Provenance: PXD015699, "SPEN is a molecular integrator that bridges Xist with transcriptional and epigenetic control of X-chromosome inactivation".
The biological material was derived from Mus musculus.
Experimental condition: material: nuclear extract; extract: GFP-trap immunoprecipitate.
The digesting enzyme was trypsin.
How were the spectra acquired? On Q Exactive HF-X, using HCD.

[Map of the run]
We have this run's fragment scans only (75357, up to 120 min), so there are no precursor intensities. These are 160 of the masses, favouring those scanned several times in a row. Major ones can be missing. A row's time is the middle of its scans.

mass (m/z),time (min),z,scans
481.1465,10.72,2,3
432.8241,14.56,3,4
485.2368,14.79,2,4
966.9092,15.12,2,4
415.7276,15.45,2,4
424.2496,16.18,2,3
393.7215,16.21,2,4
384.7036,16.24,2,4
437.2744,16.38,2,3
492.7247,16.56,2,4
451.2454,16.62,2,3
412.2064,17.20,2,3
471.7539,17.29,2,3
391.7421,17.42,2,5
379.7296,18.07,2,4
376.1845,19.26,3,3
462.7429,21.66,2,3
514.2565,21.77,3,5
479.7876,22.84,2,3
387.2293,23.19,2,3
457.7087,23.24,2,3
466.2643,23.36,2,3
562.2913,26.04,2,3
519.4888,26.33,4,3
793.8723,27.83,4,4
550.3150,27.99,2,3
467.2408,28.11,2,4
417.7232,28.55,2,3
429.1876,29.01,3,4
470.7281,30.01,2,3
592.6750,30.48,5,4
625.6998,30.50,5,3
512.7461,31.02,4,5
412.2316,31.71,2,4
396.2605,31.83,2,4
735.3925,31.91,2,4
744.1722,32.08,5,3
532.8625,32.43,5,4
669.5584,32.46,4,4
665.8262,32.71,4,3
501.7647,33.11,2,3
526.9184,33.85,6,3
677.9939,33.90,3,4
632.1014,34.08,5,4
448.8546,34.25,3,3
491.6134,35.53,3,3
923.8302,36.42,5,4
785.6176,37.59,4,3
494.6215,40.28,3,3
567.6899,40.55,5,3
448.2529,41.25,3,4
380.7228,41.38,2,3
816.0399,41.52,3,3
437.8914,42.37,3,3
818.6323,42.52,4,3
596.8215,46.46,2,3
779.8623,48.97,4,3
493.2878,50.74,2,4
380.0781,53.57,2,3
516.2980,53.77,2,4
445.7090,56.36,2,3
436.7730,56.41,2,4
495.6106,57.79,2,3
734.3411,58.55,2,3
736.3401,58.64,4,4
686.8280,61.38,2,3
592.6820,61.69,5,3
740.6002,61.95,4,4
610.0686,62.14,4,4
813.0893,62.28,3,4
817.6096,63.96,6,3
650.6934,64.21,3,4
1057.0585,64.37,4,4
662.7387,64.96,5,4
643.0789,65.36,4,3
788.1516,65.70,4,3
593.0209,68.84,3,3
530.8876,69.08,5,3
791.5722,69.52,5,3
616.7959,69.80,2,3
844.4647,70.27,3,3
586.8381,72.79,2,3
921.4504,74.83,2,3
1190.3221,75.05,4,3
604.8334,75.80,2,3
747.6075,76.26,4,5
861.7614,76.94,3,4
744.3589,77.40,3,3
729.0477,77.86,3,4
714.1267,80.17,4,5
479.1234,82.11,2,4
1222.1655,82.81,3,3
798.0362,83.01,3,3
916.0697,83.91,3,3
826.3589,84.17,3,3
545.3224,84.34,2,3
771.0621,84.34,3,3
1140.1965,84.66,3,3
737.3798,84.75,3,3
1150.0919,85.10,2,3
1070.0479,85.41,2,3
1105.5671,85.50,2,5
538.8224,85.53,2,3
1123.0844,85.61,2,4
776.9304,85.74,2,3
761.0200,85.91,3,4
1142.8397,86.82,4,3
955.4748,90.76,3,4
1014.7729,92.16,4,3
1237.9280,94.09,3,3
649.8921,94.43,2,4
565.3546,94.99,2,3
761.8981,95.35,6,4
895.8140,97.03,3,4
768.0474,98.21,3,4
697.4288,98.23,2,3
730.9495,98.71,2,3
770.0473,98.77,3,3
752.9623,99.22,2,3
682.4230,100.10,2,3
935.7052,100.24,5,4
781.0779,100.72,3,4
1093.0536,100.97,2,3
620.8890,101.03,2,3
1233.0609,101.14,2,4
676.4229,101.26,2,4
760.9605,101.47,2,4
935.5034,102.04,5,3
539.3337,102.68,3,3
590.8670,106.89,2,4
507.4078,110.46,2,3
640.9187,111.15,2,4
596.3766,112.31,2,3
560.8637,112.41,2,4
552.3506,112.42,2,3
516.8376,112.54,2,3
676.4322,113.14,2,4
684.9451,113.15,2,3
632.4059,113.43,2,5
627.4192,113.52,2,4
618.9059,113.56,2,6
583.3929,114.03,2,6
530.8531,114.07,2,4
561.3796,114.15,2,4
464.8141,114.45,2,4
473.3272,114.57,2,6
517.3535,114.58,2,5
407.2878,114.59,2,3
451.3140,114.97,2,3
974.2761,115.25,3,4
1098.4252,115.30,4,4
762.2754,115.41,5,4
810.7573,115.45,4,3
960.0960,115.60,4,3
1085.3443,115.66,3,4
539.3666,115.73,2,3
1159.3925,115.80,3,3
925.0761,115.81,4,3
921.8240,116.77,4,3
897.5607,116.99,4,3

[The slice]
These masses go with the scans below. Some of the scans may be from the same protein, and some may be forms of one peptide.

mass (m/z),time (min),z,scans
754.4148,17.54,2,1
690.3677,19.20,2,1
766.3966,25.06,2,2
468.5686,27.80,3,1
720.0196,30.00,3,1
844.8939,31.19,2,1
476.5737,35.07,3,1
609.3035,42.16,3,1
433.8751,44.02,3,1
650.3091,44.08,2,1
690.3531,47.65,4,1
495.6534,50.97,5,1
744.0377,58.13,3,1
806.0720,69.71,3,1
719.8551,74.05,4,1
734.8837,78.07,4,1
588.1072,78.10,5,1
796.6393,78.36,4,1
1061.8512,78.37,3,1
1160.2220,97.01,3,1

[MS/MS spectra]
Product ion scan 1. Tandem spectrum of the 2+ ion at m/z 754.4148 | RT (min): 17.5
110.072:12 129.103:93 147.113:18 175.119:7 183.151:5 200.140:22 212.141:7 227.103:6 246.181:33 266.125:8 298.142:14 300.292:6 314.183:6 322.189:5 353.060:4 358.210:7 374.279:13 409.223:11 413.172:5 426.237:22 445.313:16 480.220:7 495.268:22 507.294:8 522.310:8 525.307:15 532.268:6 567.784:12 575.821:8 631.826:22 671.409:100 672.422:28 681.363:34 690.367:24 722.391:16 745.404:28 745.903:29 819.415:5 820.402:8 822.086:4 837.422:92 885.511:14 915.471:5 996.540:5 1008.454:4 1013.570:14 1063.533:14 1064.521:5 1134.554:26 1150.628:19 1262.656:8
Candidates, best first:
  KTQHQVDPEAKVK (0.99)
Ions assigned: imm H = 110.072; y1-H2O = 129.103; y1 = 147.113; internal-AK = 200.140; b2-H2O = 212.141; internal-PE = 227.103; y2 = 246.181; internal-QH = 266.125; internal-PEA = 298.142; b3 = 358.210; y3 = 374.279; internal-PEAK = 426.237; y4 = 445.313; internal-HQVD = 480.220; b4 = 495.268; y9²⁺ = 507.294; internal-PEAKV = 525.307; b9²⁺ = 532.268; b10²⁺ = 567.784; y10²⁺ = 575.821; b11²⁺ = 631.826; y6 = 671.409; b12²⁺ = 681.363; y12²⁺ = 690.367; b6 = 722.391; parent-H2O²⁺ = 745.404; parent-NH3²⁺ = 745.903; b7-H2O = 819.415; b7-NH3 = 820.402; b7 = 837.422; y8 = 885.511; y9-NH3 = 996.540; y9 = 1013.570; b9 = 1063.533; b10 = 1134.554; y10 = 1150.628; b11 = 1262.656

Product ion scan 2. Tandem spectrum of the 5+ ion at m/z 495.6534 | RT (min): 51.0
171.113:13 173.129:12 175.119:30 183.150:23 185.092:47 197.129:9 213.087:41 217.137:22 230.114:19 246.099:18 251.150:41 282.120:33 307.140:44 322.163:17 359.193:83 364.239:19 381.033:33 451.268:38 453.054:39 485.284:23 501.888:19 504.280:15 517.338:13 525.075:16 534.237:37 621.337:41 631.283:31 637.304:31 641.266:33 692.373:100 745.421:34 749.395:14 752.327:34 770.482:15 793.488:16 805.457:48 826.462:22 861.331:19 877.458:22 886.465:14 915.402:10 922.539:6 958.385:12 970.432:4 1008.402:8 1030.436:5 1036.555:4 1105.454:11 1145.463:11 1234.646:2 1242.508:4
Candidates, best first:
  LHISPSNMTNQNTNEYLEKIK (0.90)
Ions assigned: b4-H2O²⁺ = 217.137; b2 = 251.150; b3 = 364.239; b4 = 451.268; y4 = 517.338; b7 = 749.395; y6 = 793.488; y7 = 922.539; y8 = 1036.555; y10-NH3 = 1234.646

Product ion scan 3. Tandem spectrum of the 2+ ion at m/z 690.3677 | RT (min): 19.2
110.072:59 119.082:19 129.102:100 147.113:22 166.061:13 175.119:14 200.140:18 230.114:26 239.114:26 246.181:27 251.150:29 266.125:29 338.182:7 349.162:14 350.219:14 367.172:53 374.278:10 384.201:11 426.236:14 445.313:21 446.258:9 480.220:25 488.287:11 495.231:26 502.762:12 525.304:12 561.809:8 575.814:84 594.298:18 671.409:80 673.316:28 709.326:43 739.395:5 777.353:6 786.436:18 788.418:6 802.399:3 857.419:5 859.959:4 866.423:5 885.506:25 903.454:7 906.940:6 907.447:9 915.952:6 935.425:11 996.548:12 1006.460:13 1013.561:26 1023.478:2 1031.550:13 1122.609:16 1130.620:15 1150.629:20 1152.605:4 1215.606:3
Relative to scan 1, this peptide measures about 128.09 Da lighter. The peaks in common include scan 1's y2, y3, y4, y6, y8, y9, y10 and y10²⁺. Shifted by that mass: scan 1's b3 to 230.114 (b2 here), b4 to 367.172 (b3 here), b6 to 594.298 (b5 here), b7 to 709.326 (b6 here), b9 to 935.425 (b8 here).
Candidates, best first:
  TQHQVDPEAKVK (0.99)
Ions assigned: imm H = 110.072; y1-H2O = 129.102; y1 = 147.113; internal-AK = 200.140; b2 = 230.114; y2 = 246.181; internal-QH = 266.125; b3-H2O = 349.162; b3 = 367.172; y3 = 374.278; internal-PEAK = 426.236; y4 = 445.313; internal-HQVD = 480.220; b4 = 495.231; internal-PEAKV = 525.304; y10²⁺ = 575.814; b5 = 594.298; y6 = 671.409; b6 = 709.326; y7 = 786.436; y8 = 885.506; b8 = 935.425; b9 = 1006.460; y9 = 1013.561; y10 = 1150.629; b11-H2O = 1215.606

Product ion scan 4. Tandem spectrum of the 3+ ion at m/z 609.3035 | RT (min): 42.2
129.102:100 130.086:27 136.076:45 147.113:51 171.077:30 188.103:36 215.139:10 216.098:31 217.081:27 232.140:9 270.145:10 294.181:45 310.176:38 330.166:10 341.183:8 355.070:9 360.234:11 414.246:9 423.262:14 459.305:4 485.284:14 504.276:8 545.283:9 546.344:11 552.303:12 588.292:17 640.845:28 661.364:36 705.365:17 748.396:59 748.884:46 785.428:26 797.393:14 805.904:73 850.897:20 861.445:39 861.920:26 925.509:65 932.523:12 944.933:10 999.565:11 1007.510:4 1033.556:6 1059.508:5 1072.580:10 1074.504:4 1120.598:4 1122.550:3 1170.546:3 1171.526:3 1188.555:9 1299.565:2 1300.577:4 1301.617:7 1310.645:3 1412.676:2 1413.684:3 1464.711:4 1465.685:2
Candidates, best first:
  NTNSETRETLQELYK (0.98)
Ions assigned: y1-H2O = 129.102; y1-NH3 = 130.086; imm Y = 136.076; y1 = 147.113; a2 = 188.103; b2 = 216.098; y2 = 310.176; y3 = 423.262; y4 = 552.303; y10²⁺ = 640.845; y11²⁺ = 705.365; y12²⁺ = 748.884; y13-NH3²⁺ = 797.393; y13²⁺ = 805.904

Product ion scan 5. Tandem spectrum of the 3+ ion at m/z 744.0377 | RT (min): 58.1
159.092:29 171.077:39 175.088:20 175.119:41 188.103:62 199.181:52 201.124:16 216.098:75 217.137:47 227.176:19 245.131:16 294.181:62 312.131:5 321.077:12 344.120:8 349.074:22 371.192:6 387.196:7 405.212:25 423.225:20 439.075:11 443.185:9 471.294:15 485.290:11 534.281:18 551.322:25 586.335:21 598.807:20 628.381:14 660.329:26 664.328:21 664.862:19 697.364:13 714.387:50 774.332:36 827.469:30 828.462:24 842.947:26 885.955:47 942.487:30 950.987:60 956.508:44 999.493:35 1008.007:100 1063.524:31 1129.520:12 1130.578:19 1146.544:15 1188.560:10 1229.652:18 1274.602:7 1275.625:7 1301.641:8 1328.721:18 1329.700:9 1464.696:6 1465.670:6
Relative to scan 4, the neutral mass is about 404.20 Da heavier. Recurring here: scan 4's b2. Shifted by that mass, divided by the ion's charge: that scan's y1 to 551.322 (y4 here), y2 to 714.387 (y5 here), y3 to 827.469 (y6 here), y4 to 956.508 (y7 here), y10²⁺ to 842.947 (y13²⁺ here).
Candidates, best first:
  NTNSETRETLQELYKEFK (0.99)
Ions assigned: a2 = 188.103; b2 = 216.098; y2 = 294.181; b3-H2O = 312.131; internal-LQE = 371.192; y3-H2O = 405.212; y3 = 423.225; y8-NH3²⁺ = 534.281; y4 = 551.322; y5-NH3 = 697.364; y5 = 714.387; y6 = 827.469; y13²⁺ = 842.947; y15²⁺ = 950.987; y7 = 956.508; y16-NH3²⁺ = 999.493; y16²⁺ = 1008.007; b10-NH3 = 1129.520; b10 = 1146.544; b11 = 1274.602

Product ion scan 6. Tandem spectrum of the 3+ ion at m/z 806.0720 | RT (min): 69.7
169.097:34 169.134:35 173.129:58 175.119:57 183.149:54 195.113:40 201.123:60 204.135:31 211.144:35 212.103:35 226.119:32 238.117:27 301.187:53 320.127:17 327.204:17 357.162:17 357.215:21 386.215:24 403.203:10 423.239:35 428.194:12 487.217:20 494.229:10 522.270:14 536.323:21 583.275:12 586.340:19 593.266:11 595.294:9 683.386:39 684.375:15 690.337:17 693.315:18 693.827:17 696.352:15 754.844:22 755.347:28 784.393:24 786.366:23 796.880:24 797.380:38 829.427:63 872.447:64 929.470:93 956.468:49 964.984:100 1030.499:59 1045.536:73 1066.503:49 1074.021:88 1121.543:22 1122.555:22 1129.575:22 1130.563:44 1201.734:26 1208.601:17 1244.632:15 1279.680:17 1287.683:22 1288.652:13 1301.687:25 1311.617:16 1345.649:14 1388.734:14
Candidates, best first:
  GVLSMANSGPNTNKSQFFITFR (0.99)
Ions assigned: y1 = 175.119; b4 = 357.215; internal-LSMA = 403.203; y3 = 423.239; y4 = 536.323; y5 = 683.386; y15²⁺ = 872.447; y16²⁺ = 929.470; y17-NH3²⁺ = 956.468; y17²⁺ = 964.984; y18²⁺ = 1030.499; y8 = 1045.536; y19²⁺ = 1074.021; b21²⁺ = 1121.543; y20²⁺ = 1130.563; parent²⁺ = 1208.601; y10 = 1287.683; y11 = 1388.734

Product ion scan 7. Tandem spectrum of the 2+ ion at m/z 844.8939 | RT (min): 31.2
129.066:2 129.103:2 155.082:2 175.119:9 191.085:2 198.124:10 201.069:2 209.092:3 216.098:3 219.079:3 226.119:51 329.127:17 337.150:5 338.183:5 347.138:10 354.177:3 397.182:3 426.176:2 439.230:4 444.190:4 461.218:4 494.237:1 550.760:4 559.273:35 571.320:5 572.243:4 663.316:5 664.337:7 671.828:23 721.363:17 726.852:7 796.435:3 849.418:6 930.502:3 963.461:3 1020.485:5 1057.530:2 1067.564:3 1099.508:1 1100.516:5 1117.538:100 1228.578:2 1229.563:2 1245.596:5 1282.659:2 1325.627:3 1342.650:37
Candidates, best first:
  MSQPQPGNQGPQTYR (0.99)
Ions assigned: internal-PG = 155.082; y1 = 175.119; a2 = 191.085; internal-QP-CO = 198.124; b2-H2O = 201.069; internal-SQ = 216.098; b2 = 219.079; internal-QP = 226.119; b3-H2O = 329.127; y2 = 338.183; b3 = 347.138; internal-QPQ = 354.177; internal-QPGN = 397.182; b4-H2O = 426.176; y3 = 439.230; b4 = 444.190; internal-PQPGN = 494.237; y10-NH3²⁺ = 550.760; y10²⁺ = 559.273; y12-NH3²⁺ = 663.316; y5 = 664.337; y12²⁺ = 671.828; y6 = 721.363; y13-H2O²⁺ = 726.852; y7 = 849.418; y8 = 963.461; y9 = 1020.485; y10-NH3 = 1100.516; y10 = 1117.538; y11-NH3 = 1228.578; y11 = 1245.596; y12-NH3 = 1325.627; y12 = 1342.650

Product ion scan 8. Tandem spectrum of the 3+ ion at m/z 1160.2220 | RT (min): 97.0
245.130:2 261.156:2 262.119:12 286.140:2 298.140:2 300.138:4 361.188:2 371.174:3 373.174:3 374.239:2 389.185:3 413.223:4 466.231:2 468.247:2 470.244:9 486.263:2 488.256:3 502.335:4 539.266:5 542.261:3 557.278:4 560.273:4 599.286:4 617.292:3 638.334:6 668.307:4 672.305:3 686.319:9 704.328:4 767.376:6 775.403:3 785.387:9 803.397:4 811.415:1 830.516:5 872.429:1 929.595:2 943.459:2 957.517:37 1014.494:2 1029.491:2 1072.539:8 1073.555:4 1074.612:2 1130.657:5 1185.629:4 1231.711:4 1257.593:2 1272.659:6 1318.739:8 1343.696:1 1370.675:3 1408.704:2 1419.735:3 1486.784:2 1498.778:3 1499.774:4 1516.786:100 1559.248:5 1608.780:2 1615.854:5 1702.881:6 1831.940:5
Candidates, best first:
  FNVGEDCPVFDGLFEFCQLSTGGSVASAVKLNK (0.90)
Ions assigned: y2 = 261.156; b2 = 262.119; b3 = 361.188; y3 = 374.239; y4 = 502.335; y8 = 830.516; y12 = 1130.657; y13 = 1231.711; y14 = 1318.739
Likely interfering peptide: MLGSVESVPFSLDPNTAAGWLK (2+), giving b4 = 389.185; b5 = 488.256; b7 = 704.328; b8 = 803.397; y9 = 957.517; y10 = 1072.539; y11 = 1185.629; y12 = 1272.659; y13 = 1419.735; y14 = 1516.786; y15 = 1615.854; y16 = 1702.881

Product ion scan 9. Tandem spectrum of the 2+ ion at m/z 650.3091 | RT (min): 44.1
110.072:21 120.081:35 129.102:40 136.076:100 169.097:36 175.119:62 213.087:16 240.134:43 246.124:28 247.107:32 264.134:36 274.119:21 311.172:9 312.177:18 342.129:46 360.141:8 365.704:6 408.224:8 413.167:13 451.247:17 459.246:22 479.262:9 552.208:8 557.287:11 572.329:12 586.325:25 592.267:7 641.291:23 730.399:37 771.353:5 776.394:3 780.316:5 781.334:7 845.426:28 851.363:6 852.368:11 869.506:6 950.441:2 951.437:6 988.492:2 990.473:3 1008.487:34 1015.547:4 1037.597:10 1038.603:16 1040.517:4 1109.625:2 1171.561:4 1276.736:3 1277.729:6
Candidates, best first:
  QYYDGTIFHR (0.99)
Ions assigned: imm H = 110.072; imm F = 120.081; imm Y = 136.076; y1 = 175.119; a2 = 264.134; b2-H2O = 274.119; y2 = 312.177; y6²⁺ = 365.704; y3 = 459.246; b4-H2O = 552.208; y4 = 572.329; y6 = 730.399; y7 = 845.426; y8-H2O = 990.473; y8 = 1008.487; y9 = 1171.561

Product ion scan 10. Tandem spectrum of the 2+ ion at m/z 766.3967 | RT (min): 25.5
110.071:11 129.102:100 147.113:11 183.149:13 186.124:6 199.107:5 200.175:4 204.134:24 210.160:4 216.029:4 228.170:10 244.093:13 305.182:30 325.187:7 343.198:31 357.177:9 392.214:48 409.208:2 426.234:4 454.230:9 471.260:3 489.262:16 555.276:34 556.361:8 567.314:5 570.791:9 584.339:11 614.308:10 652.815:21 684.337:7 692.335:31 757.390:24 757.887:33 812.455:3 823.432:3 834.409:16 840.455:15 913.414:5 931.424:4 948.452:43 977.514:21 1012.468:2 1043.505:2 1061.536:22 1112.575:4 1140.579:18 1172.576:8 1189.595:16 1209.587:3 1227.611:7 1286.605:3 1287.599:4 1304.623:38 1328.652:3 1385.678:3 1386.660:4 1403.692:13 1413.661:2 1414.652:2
Candidates, best first:
  KVDQLNAAHYSTGK (0.99)
Ions assigned: imm H = 110.071; y1-H2O = 129.102; y1 = 147.113; y2-H2O = 186.124; a2 = 200.175; y2 = 204.134; b2-H2O = 210.160; b2 = 228.170; internal-DQ = 244.093; y3 = 305.182; b3-H2O = 325.187; b3 = 343.198; internal-DQL = 357.177; y4 = 392.214; b4-NH3 = 454.230; b4 = 471.260; b9²⁺ = 489.262; y5 = 555.276; b5-NH3 = 567.314; b10²⁺ = 570.791; b5 = 584.339; b11²⁺ = 614.308; y12²⁺ = 652.815; b13-H2O²⁺ = 684.337; y6 = 692.335; parent-H2O²⁺ = 757.390; parent-NH3²⁺ = 757.887; b8-NH3 = 823.432; y8 = 834.409; b8 = 840.455; y9-NH3 = 931.424; y9 = 948.452; b9 = 977.514; y10 = 1061.536; b10 = 1140.579; y11-NH3 = 1172.576; y11 = 1189.595; b11 = 1227.611; y12-H2O = 1286.605; y12-NH3 = 1287.599; y12 = 1304.623; b12 = 1328.652; b13 = 1385.678; y13-NH3 = 1386.660; y13 = 1403.692

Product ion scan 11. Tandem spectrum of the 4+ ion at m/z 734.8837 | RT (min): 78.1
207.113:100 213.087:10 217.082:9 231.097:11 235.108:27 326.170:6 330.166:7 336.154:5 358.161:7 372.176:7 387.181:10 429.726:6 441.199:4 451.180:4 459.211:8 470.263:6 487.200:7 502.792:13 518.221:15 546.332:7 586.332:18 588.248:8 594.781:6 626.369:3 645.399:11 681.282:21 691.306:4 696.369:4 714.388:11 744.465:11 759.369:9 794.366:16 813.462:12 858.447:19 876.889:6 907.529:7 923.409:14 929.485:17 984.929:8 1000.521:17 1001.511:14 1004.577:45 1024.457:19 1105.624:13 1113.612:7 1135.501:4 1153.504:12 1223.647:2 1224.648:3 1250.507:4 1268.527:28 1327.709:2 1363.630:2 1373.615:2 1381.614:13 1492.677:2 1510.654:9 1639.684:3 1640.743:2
Candidates, best first:
  ETLQELYKEFKGDEILAATMRPPEK (0.90)
Ions assigned: b2-H2O = 213.087; b2 = 231.097; b3-H2O = 326.170; y7²⁺ = 429.726; y4 = 470.263; y5 = 626.369; y7 = 858.447; y8 = 929.485; y9 = 1000.521; y10 = 1113.612
Likely interfering peptide: SFTDLEELDETELYMCHK (3+), giving b2 = 235.108; b3 = 336.154; y3 = 387.181; b4 = 451.180; y4 = 518.221; y5 = 681.282; y6 = 794.366; y7 = 923.409; y8 = 1024.457; y9 = 1153.504; y10 = 1268.527; y11 = 1381.614; y12 = 1510.654; y13 = 1639.684

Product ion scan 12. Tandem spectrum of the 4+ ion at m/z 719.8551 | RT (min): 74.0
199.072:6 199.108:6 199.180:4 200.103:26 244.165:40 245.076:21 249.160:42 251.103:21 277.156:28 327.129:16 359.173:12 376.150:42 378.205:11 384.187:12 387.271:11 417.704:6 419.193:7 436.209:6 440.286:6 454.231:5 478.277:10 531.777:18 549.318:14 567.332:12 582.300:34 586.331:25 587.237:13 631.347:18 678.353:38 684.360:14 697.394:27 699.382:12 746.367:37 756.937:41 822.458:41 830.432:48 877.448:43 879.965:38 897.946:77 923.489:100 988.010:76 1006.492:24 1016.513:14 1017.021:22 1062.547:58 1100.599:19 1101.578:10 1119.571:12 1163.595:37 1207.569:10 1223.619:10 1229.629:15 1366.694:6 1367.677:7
Candidates, best first:
  VSASFTSTAMVPETTHEAAVIDEDVLR (0.90)
Ions assigned: y3 = 387.271; y5 = 631.347; y6 = 746.367; y16²⁺ = 897.946; y10 = 1100.599; y11 = 1229.629; y12 = 1366.694

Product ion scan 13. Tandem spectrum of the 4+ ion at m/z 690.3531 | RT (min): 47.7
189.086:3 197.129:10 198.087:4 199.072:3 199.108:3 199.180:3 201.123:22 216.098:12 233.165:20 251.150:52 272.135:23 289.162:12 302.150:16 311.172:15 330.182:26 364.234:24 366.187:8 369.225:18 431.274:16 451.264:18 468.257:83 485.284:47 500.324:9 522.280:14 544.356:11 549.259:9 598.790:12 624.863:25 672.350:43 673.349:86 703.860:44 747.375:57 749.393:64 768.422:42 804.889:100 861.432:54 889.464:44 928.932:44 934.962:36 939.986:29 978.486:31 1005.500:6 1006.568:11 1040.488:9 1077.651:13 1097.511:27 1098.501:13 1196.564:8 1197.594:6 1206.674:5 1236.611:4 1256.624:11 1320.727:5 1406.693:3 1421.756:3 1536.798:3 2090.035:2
Relative to scan 2, the neutral mass is about 284.15 Da heavier. Recurring here: scan 2's b2, b3, b4 and b7. Moved by the same mass: that scan's y6 to 1077.651 (y8 here), y7 to 1206.674 (y9 here), y8 to 1320.727 (y10 here).
Candidates, best first:
  LHISPSNMTNQNTNEYLEKIKQR (0.99)
Ions assigned: b2 = 251.150; b3 = 364.234; y3 = 431.274; b4 = 451.264; y4 = 544.356; b7 = 749.393; y12²⁺ = 768.422; y14²⁺ = 889.464; y15²⁺ = 939.986; y16²⁺ = 1005.500; y8 = 1077.651; y18-NH3²⁺ = 1097.511; y9 = 1206.674; y10 = 1320.727; y11 = 1421.756

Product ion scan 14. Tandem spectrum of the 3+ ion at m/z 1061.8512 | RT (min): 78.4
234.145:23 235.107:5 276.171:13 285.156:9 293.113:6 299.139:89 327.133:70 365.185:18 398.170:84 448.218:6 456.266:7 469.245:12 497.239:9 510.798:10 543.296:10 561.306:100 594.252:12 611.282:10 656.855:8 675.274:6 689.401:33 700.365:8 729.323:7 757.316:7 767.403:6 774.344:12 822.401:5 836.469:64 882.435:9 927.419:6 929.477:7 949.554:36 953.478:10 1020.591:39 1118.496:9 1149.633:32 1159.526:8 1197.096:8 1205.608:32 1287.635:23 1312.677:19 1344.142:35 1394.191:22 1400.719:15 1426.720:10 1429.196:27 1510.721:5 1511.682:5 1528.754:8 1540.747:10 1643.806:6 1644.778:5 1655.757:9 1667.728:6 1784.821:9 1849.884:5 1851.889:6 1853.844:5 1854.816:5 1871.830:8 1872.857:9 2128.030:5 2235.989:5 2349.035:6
Candidates, best first:
  YYAVNYPLRDGIDDESYEAIFKPVMSK (0.99)
Ions assigned: y2 = 234.145; internal-YA = 235.107; internal-FK = 276.171; internal-AVN = 285.156; internal-YE = 293.113; a2 = 299.139; b2 = 327.133; y3 = 365.185; b3 = 398.170; internal-YAVN = 448.218; internal-KPVM = 456.266; a4 = 469.245; b4 = 497.239; y9²⁺ = 510.798; y5-H2O = 543.296; y5 = 561.306; b5-NH3 = 594.252; b5 = 611.282; y11²⁺ = 656.855; y6 = 689.401; y12²⁺ = 700.365; b6-NH3 = 757.316; b6 = 774.344; y14²⁺ = 822.401; y7 = 836.469; b16-H2O²⁺ = 927.419; y8 = 949.554; y9 = 1020.591; y10 = 1149.633; y21-NH3²⁺ = 1197.096; y21²⁺ = 1205.608; y23²⁺ = 1344.142; y25²⁺ = 1429.196; b13 = 1540.747; y14 = 1643.806; b14 = 1655.757; b15 = 1784.821; b16-H2O = 1853.844; b16-NH3 = 1854.816; b16 = 1871.830

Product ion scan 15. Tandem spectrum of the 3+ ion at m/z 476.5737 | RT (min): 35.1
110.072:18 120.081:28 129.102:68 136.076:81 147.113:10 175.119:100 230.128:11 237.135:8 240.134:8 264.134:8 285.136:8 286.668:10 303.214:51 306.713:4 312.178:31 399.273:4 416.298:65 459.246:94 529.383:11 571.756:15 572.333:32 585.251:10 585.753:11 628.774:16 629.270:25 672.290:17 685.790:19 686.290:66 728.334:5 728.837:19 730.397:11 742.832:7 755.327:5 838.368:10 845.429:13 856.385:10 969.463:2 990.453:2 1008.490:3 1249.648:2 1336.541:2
Compared with scan 9, this peptide measures about 128.10 Da heavier. Recurring here: scan 9's y1, y2, y3, y4, y6, y7 and y8.
Candidates, best first:
  KQYYDGTIFHR (0.99)
Ions assigned: imm H = 110.072; b2-H2O²⁺ = 120.081; imm Y = 136.076; y1 = 175.119; y3²⁺ = 230.128; b2-NH3 = 240.134; internal-FH = 285.136; y4²⁺ = 286.668; y2 = 312.178; y3 = 459.246; y4 = 572.333; y6 = 730.397; b6 = 755.327; b7-H2O = 838.368; y7 = 845.429; b7 = 856.385; b8 = 969.463; y8 = 1008.490

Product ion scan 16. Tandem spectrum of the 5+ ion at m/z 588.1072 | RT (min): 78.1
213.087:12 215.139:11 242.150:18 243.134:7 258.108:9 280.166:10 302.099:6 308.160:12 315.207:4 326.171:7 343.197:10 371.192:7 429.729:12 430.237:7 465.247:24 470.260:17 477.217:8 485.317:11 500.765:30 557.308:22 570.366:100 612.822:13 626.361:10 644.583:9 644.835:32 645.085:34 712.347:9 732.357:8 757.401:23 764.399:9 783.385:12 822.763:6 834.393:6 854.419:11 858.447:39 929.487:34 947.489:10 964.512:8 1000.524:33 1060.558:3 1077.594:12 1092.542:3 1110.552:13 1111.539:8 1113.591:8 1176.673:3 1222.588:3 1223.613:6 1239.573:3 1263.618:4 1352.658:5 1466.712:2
The same neutral mass as scan 11, in a different charge state and at about the same time. Shared peaks include scan 11's y4, y5, y7, y7²⁺, y8 and y9.
Candidates, best first:
  ETLQELYKEFKGDEILAATMRPPEK (0.90)
Ions assigned: b2-H2O = 213.087; internal-GDE = 302.099; b3-H2O = 326.171; internal-TLQ = 343.197; internal-LQE = 371.192; y7²⁺ = 429.729; y8²⁺ = 465.247; y4 = 470.260; y9²⁺ = 500.765; y10²⁺ = 557.308; y5 = 626.361; y6 = 757.401; y14²⁺ = 764.399; y7 = 858.447; y8 = 929.487; y9 = 1000.524; b10-H2O = 1263.618

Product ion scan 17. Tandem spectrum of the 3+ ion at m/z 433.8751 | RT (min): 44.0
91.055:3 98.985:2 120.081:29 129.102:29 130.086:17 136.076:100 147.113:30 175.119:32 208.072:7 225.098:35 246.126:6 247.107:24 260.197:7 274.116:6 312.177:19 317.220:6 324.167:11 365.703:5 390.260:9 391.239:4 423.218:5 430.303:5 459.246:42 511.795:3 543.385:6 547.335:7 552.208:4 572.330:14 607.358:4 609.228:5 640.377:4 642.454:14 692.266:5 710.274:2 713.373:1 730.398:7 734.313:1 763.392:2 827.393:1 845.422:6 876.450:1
The same neutral mass as scan 9, at another charge and at about the same time. The peaks in common include scan 9's y1, y2, y3, y4, y6, y6²⁺ and y7.
Candidates, best first:
  QYYDGTIFHR (0.99)
Ions assigned: imm F = 120.081; imm Y = 136.076; y1 = 175.119; b2-H2O = 274.116; y2 = 312.177; y6²⁺ = 365.703; y7²⁺ = 423.218; y3 = 459.246; b4-H2O = 552.208; y4 = 572.330; b5-H2O = 609.228; b6-H2O = 710.274; y6-NH3 = 713.373; y6 = 730.398; y7 = 845.422

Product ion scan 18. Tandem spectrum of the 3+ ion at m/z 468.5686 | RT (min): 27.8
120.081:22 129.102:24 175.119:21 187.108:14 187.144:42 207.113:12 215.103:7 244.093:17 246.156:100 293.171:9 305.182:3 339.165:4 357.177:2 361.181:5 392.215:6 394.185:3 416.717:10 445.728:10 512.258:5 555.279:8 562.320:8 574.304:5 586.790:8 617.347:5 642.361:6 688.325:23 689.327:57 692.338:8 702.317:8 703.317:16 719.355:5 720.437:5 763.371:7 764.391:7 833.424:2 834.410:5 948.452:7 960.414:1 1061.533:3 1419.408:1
Compared with scan 10, this peptide measures about 128.09 Da lighter. Shared peaks include that scan's y3, y4, y5, y6, y8, y9 and y10. Moved by the same mass: scan 10's b3 to 215.103 (b2 here).
Candidates, best first:
  VDQLNAAHYSTGK (0.90)
Ions assigned: y1-H2O = 129.102; a2 = 187.108; b2 = 215.103; y3 = 305.182; y4 = 392.215; y5 = 555.279; y11-NH3²⁺ = 586.790; y6 = 692.338; y7 = 763.371; y8 = 834.410; y9 = 948.452; y10 = 1061.533

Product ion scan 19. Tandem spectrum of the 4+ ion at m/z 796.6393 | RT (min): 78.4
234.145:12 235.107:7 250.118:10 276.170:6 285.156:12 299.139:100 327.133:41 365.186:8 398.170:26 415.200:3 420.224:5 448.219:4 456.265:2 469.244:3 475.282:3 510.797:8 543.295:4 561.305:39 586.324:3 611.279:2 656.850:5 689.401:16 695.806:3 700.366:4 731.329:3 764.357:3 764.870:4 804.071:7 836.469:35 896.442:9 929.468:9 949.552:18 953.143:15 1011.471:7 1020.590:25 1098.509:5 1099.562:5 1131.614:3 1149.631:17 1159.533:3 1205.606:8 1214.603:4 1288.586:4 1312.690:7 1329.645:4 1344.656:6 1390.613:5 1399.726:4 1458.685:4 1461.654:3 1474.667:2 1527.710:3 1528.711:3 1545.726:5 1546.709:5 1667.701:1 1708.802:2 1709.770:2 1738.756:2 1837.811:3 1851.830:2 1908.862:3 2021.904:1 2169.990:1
Same neutral mass as scan 14, at another charge and at about the same time. The peaks in common include that scan's y7, y8, y9, y9²⁺, y10, y11²⁺, y12²⁺ and y21²⁺.
Candidates, best first:
  YYAVNYPLRDGIDDESYEAIFKPVMSK (0.99)
Ions assigned: y2 = 234.145; internal-YA = 235.107; internal-FK = 276.170; internal-AVN = 285.156; a2 = 299.139; b2 = 327.133; y3 = 365.186; b3 = 398.170; internal-PVMS = 415.200; internal-YAVN = 448.219; internal-KPVM = 456.265; y8²⁺ = 475.282; y9²⁺ = 510.797; y5-H2O = 543.295; y5 = 561.305; b5 = 611.279; y11²⁺ = 656.850; y6 = 689.401; y12²⁺ = 700.366; y21³⁺ = 804.071; y7 = 836.469; y23³⁺ = 896.442; y24³⁺ = 929.468; y8 = 949.552; y25³⁺ = 953.143; y9 = 1020.590; y10-H2O = 1131.614; y10 = 1149.631; y21²⁺ = 1205.606; y11 = 1312.690; y12 = 1399.726

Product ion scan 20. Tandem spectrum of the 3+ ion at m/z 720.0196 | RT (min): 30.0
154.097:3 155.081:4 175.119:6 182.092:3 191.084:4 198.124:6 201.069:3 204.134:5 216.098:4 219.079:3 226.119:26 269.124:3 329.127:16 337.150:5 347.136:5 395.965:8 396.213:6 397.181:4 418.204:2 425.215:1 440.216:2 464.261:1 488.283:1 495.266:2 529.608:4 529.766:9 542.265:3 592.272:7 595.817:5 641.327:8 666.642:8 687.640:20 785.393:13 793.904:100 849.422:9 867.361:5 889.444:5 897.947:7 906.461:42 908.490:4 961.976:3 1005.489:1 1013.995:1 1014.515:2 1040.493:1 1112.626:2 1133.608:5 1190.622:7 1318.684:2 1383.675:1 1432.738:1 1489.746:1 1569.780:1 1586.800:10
Compared with scan 7, this peptide measures about 469.26 Da heavier. Shared peaks include scan 7's b2 and b3. Shifted by that mass: that scan's y3 to 908.490 (y8 here), y5 to 1133.608 (y10 here), y6 to 1190.622 (y11 here), y7 to 1318.684 (y12 here), y8 to 1432.738 (y13 here).
Candidates, best first:
  MSQPQPGNQGPQTYRQGVGK (0.99)
Ions assigned: internal-PG = 155.081; a2 = 191.084; internal-QP-CO = 198.124; b2-H2O = 201.069; y2 = 204.134; internal-SQ = 216.098; b2 = 219.079; internal-QP = 226.119; internal-PGN = 269.124; b3-H2O = 329.127; b3 = 347.136; internal-QPGN = 397.181; y5 = 488.283; y11²⁺ = 595.817; y15-NH3²⁺ = 785.393; y15²⁺ = 793.904; y16-NH3²⁺ = 849.422; y17-NH3²⁺ = 897.947; y17²⁺ = 906.461; y8 = 908.490; y18-NH3²⁺ = 961.976; y19-NH3²⁺ = 1005.489; y19²⁺ = 1013.995; y10 = 1133.608; y11 = 1190.622; y12 = 1318.684; y13 = 1432.738; y14 = 1489.746; y15-NH3 = 1569.780; y15 = 1586.800

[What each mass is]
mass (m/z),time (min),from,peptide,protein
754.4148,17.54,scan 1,KTQHQVDPEAKVK,Ppil2
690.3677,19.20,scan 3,TQHQVDPEAKVK,Ppil2
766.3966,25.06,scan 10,KVDQLNAAHYSTGK,Ppil2
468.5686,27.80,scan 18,VDQLNAAHYSTGK,Ppil2
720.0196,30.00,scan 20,MSQPQPGNQGPQTYRQGVGK,Ppil2
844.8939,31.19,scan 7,MSQPQPGNQGPQTYR,Ppil2
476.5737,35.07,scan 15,KQYYDGTIFHR,Ppil2
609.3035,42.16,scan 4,NTNSETRETLQELYK,Ppil2
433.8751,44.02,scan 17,QYYDGTIFHR,Ppil2
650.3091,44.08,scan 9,QYYDGTIFHR,Ppil2
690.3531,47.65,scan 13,LHISPSNMTNQNTNEYLEKIKQR,Hdac1
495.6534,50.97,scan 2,LHISPSNMTNQNTNEYLEKIK,Hdac1
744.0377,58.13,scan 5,NTNSETRETLQELYKEFK,Ppil2
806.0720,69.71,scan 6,GVLSMANSGPNTNKSQFFITFR,Ppil2
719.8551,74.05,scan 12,VSASFTSTAMVPETTHEAAVIDEDVLR,Ppil2
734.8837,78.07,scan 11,ETLQELYKEFKGDEILAATMRPPEK,Ppil2
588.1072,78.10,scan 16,ETLQELYKEFKGDEILAATMRPPEK,Ppil2
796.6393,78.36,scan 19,YYAVNYPLRDGIDDESYEAIFKPVMSK,Hdac1
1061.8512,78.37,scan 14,YYAVNYPLRDGIDDESYEAIFKPVMSK,Hdac1
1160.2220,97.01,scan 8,FNVGEDCPVFDGLFEFCQLSTGGSVASAVKLNK,Hdac1

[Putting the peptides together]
- Scans 1, 3, 4, 5, 6, 7, 9, 10, 11, 12, 15, 16, 17, 18 and 20: 13 peptides of RING-type E3 ubiquitin-protein ligase PPIL2 (Ppil2, Q9D787). These scans cover residues 199-230, 232-272, 313-323, 364-385 and 451-483 of its 521 residues.
- Scans 2, 8, 13, 14 and 19: 4 peptides of Histone deacetylase 1 (Hdac1, O09106). These scans cover residues 94-126, 221-247 and 343-365 of its 482 residues.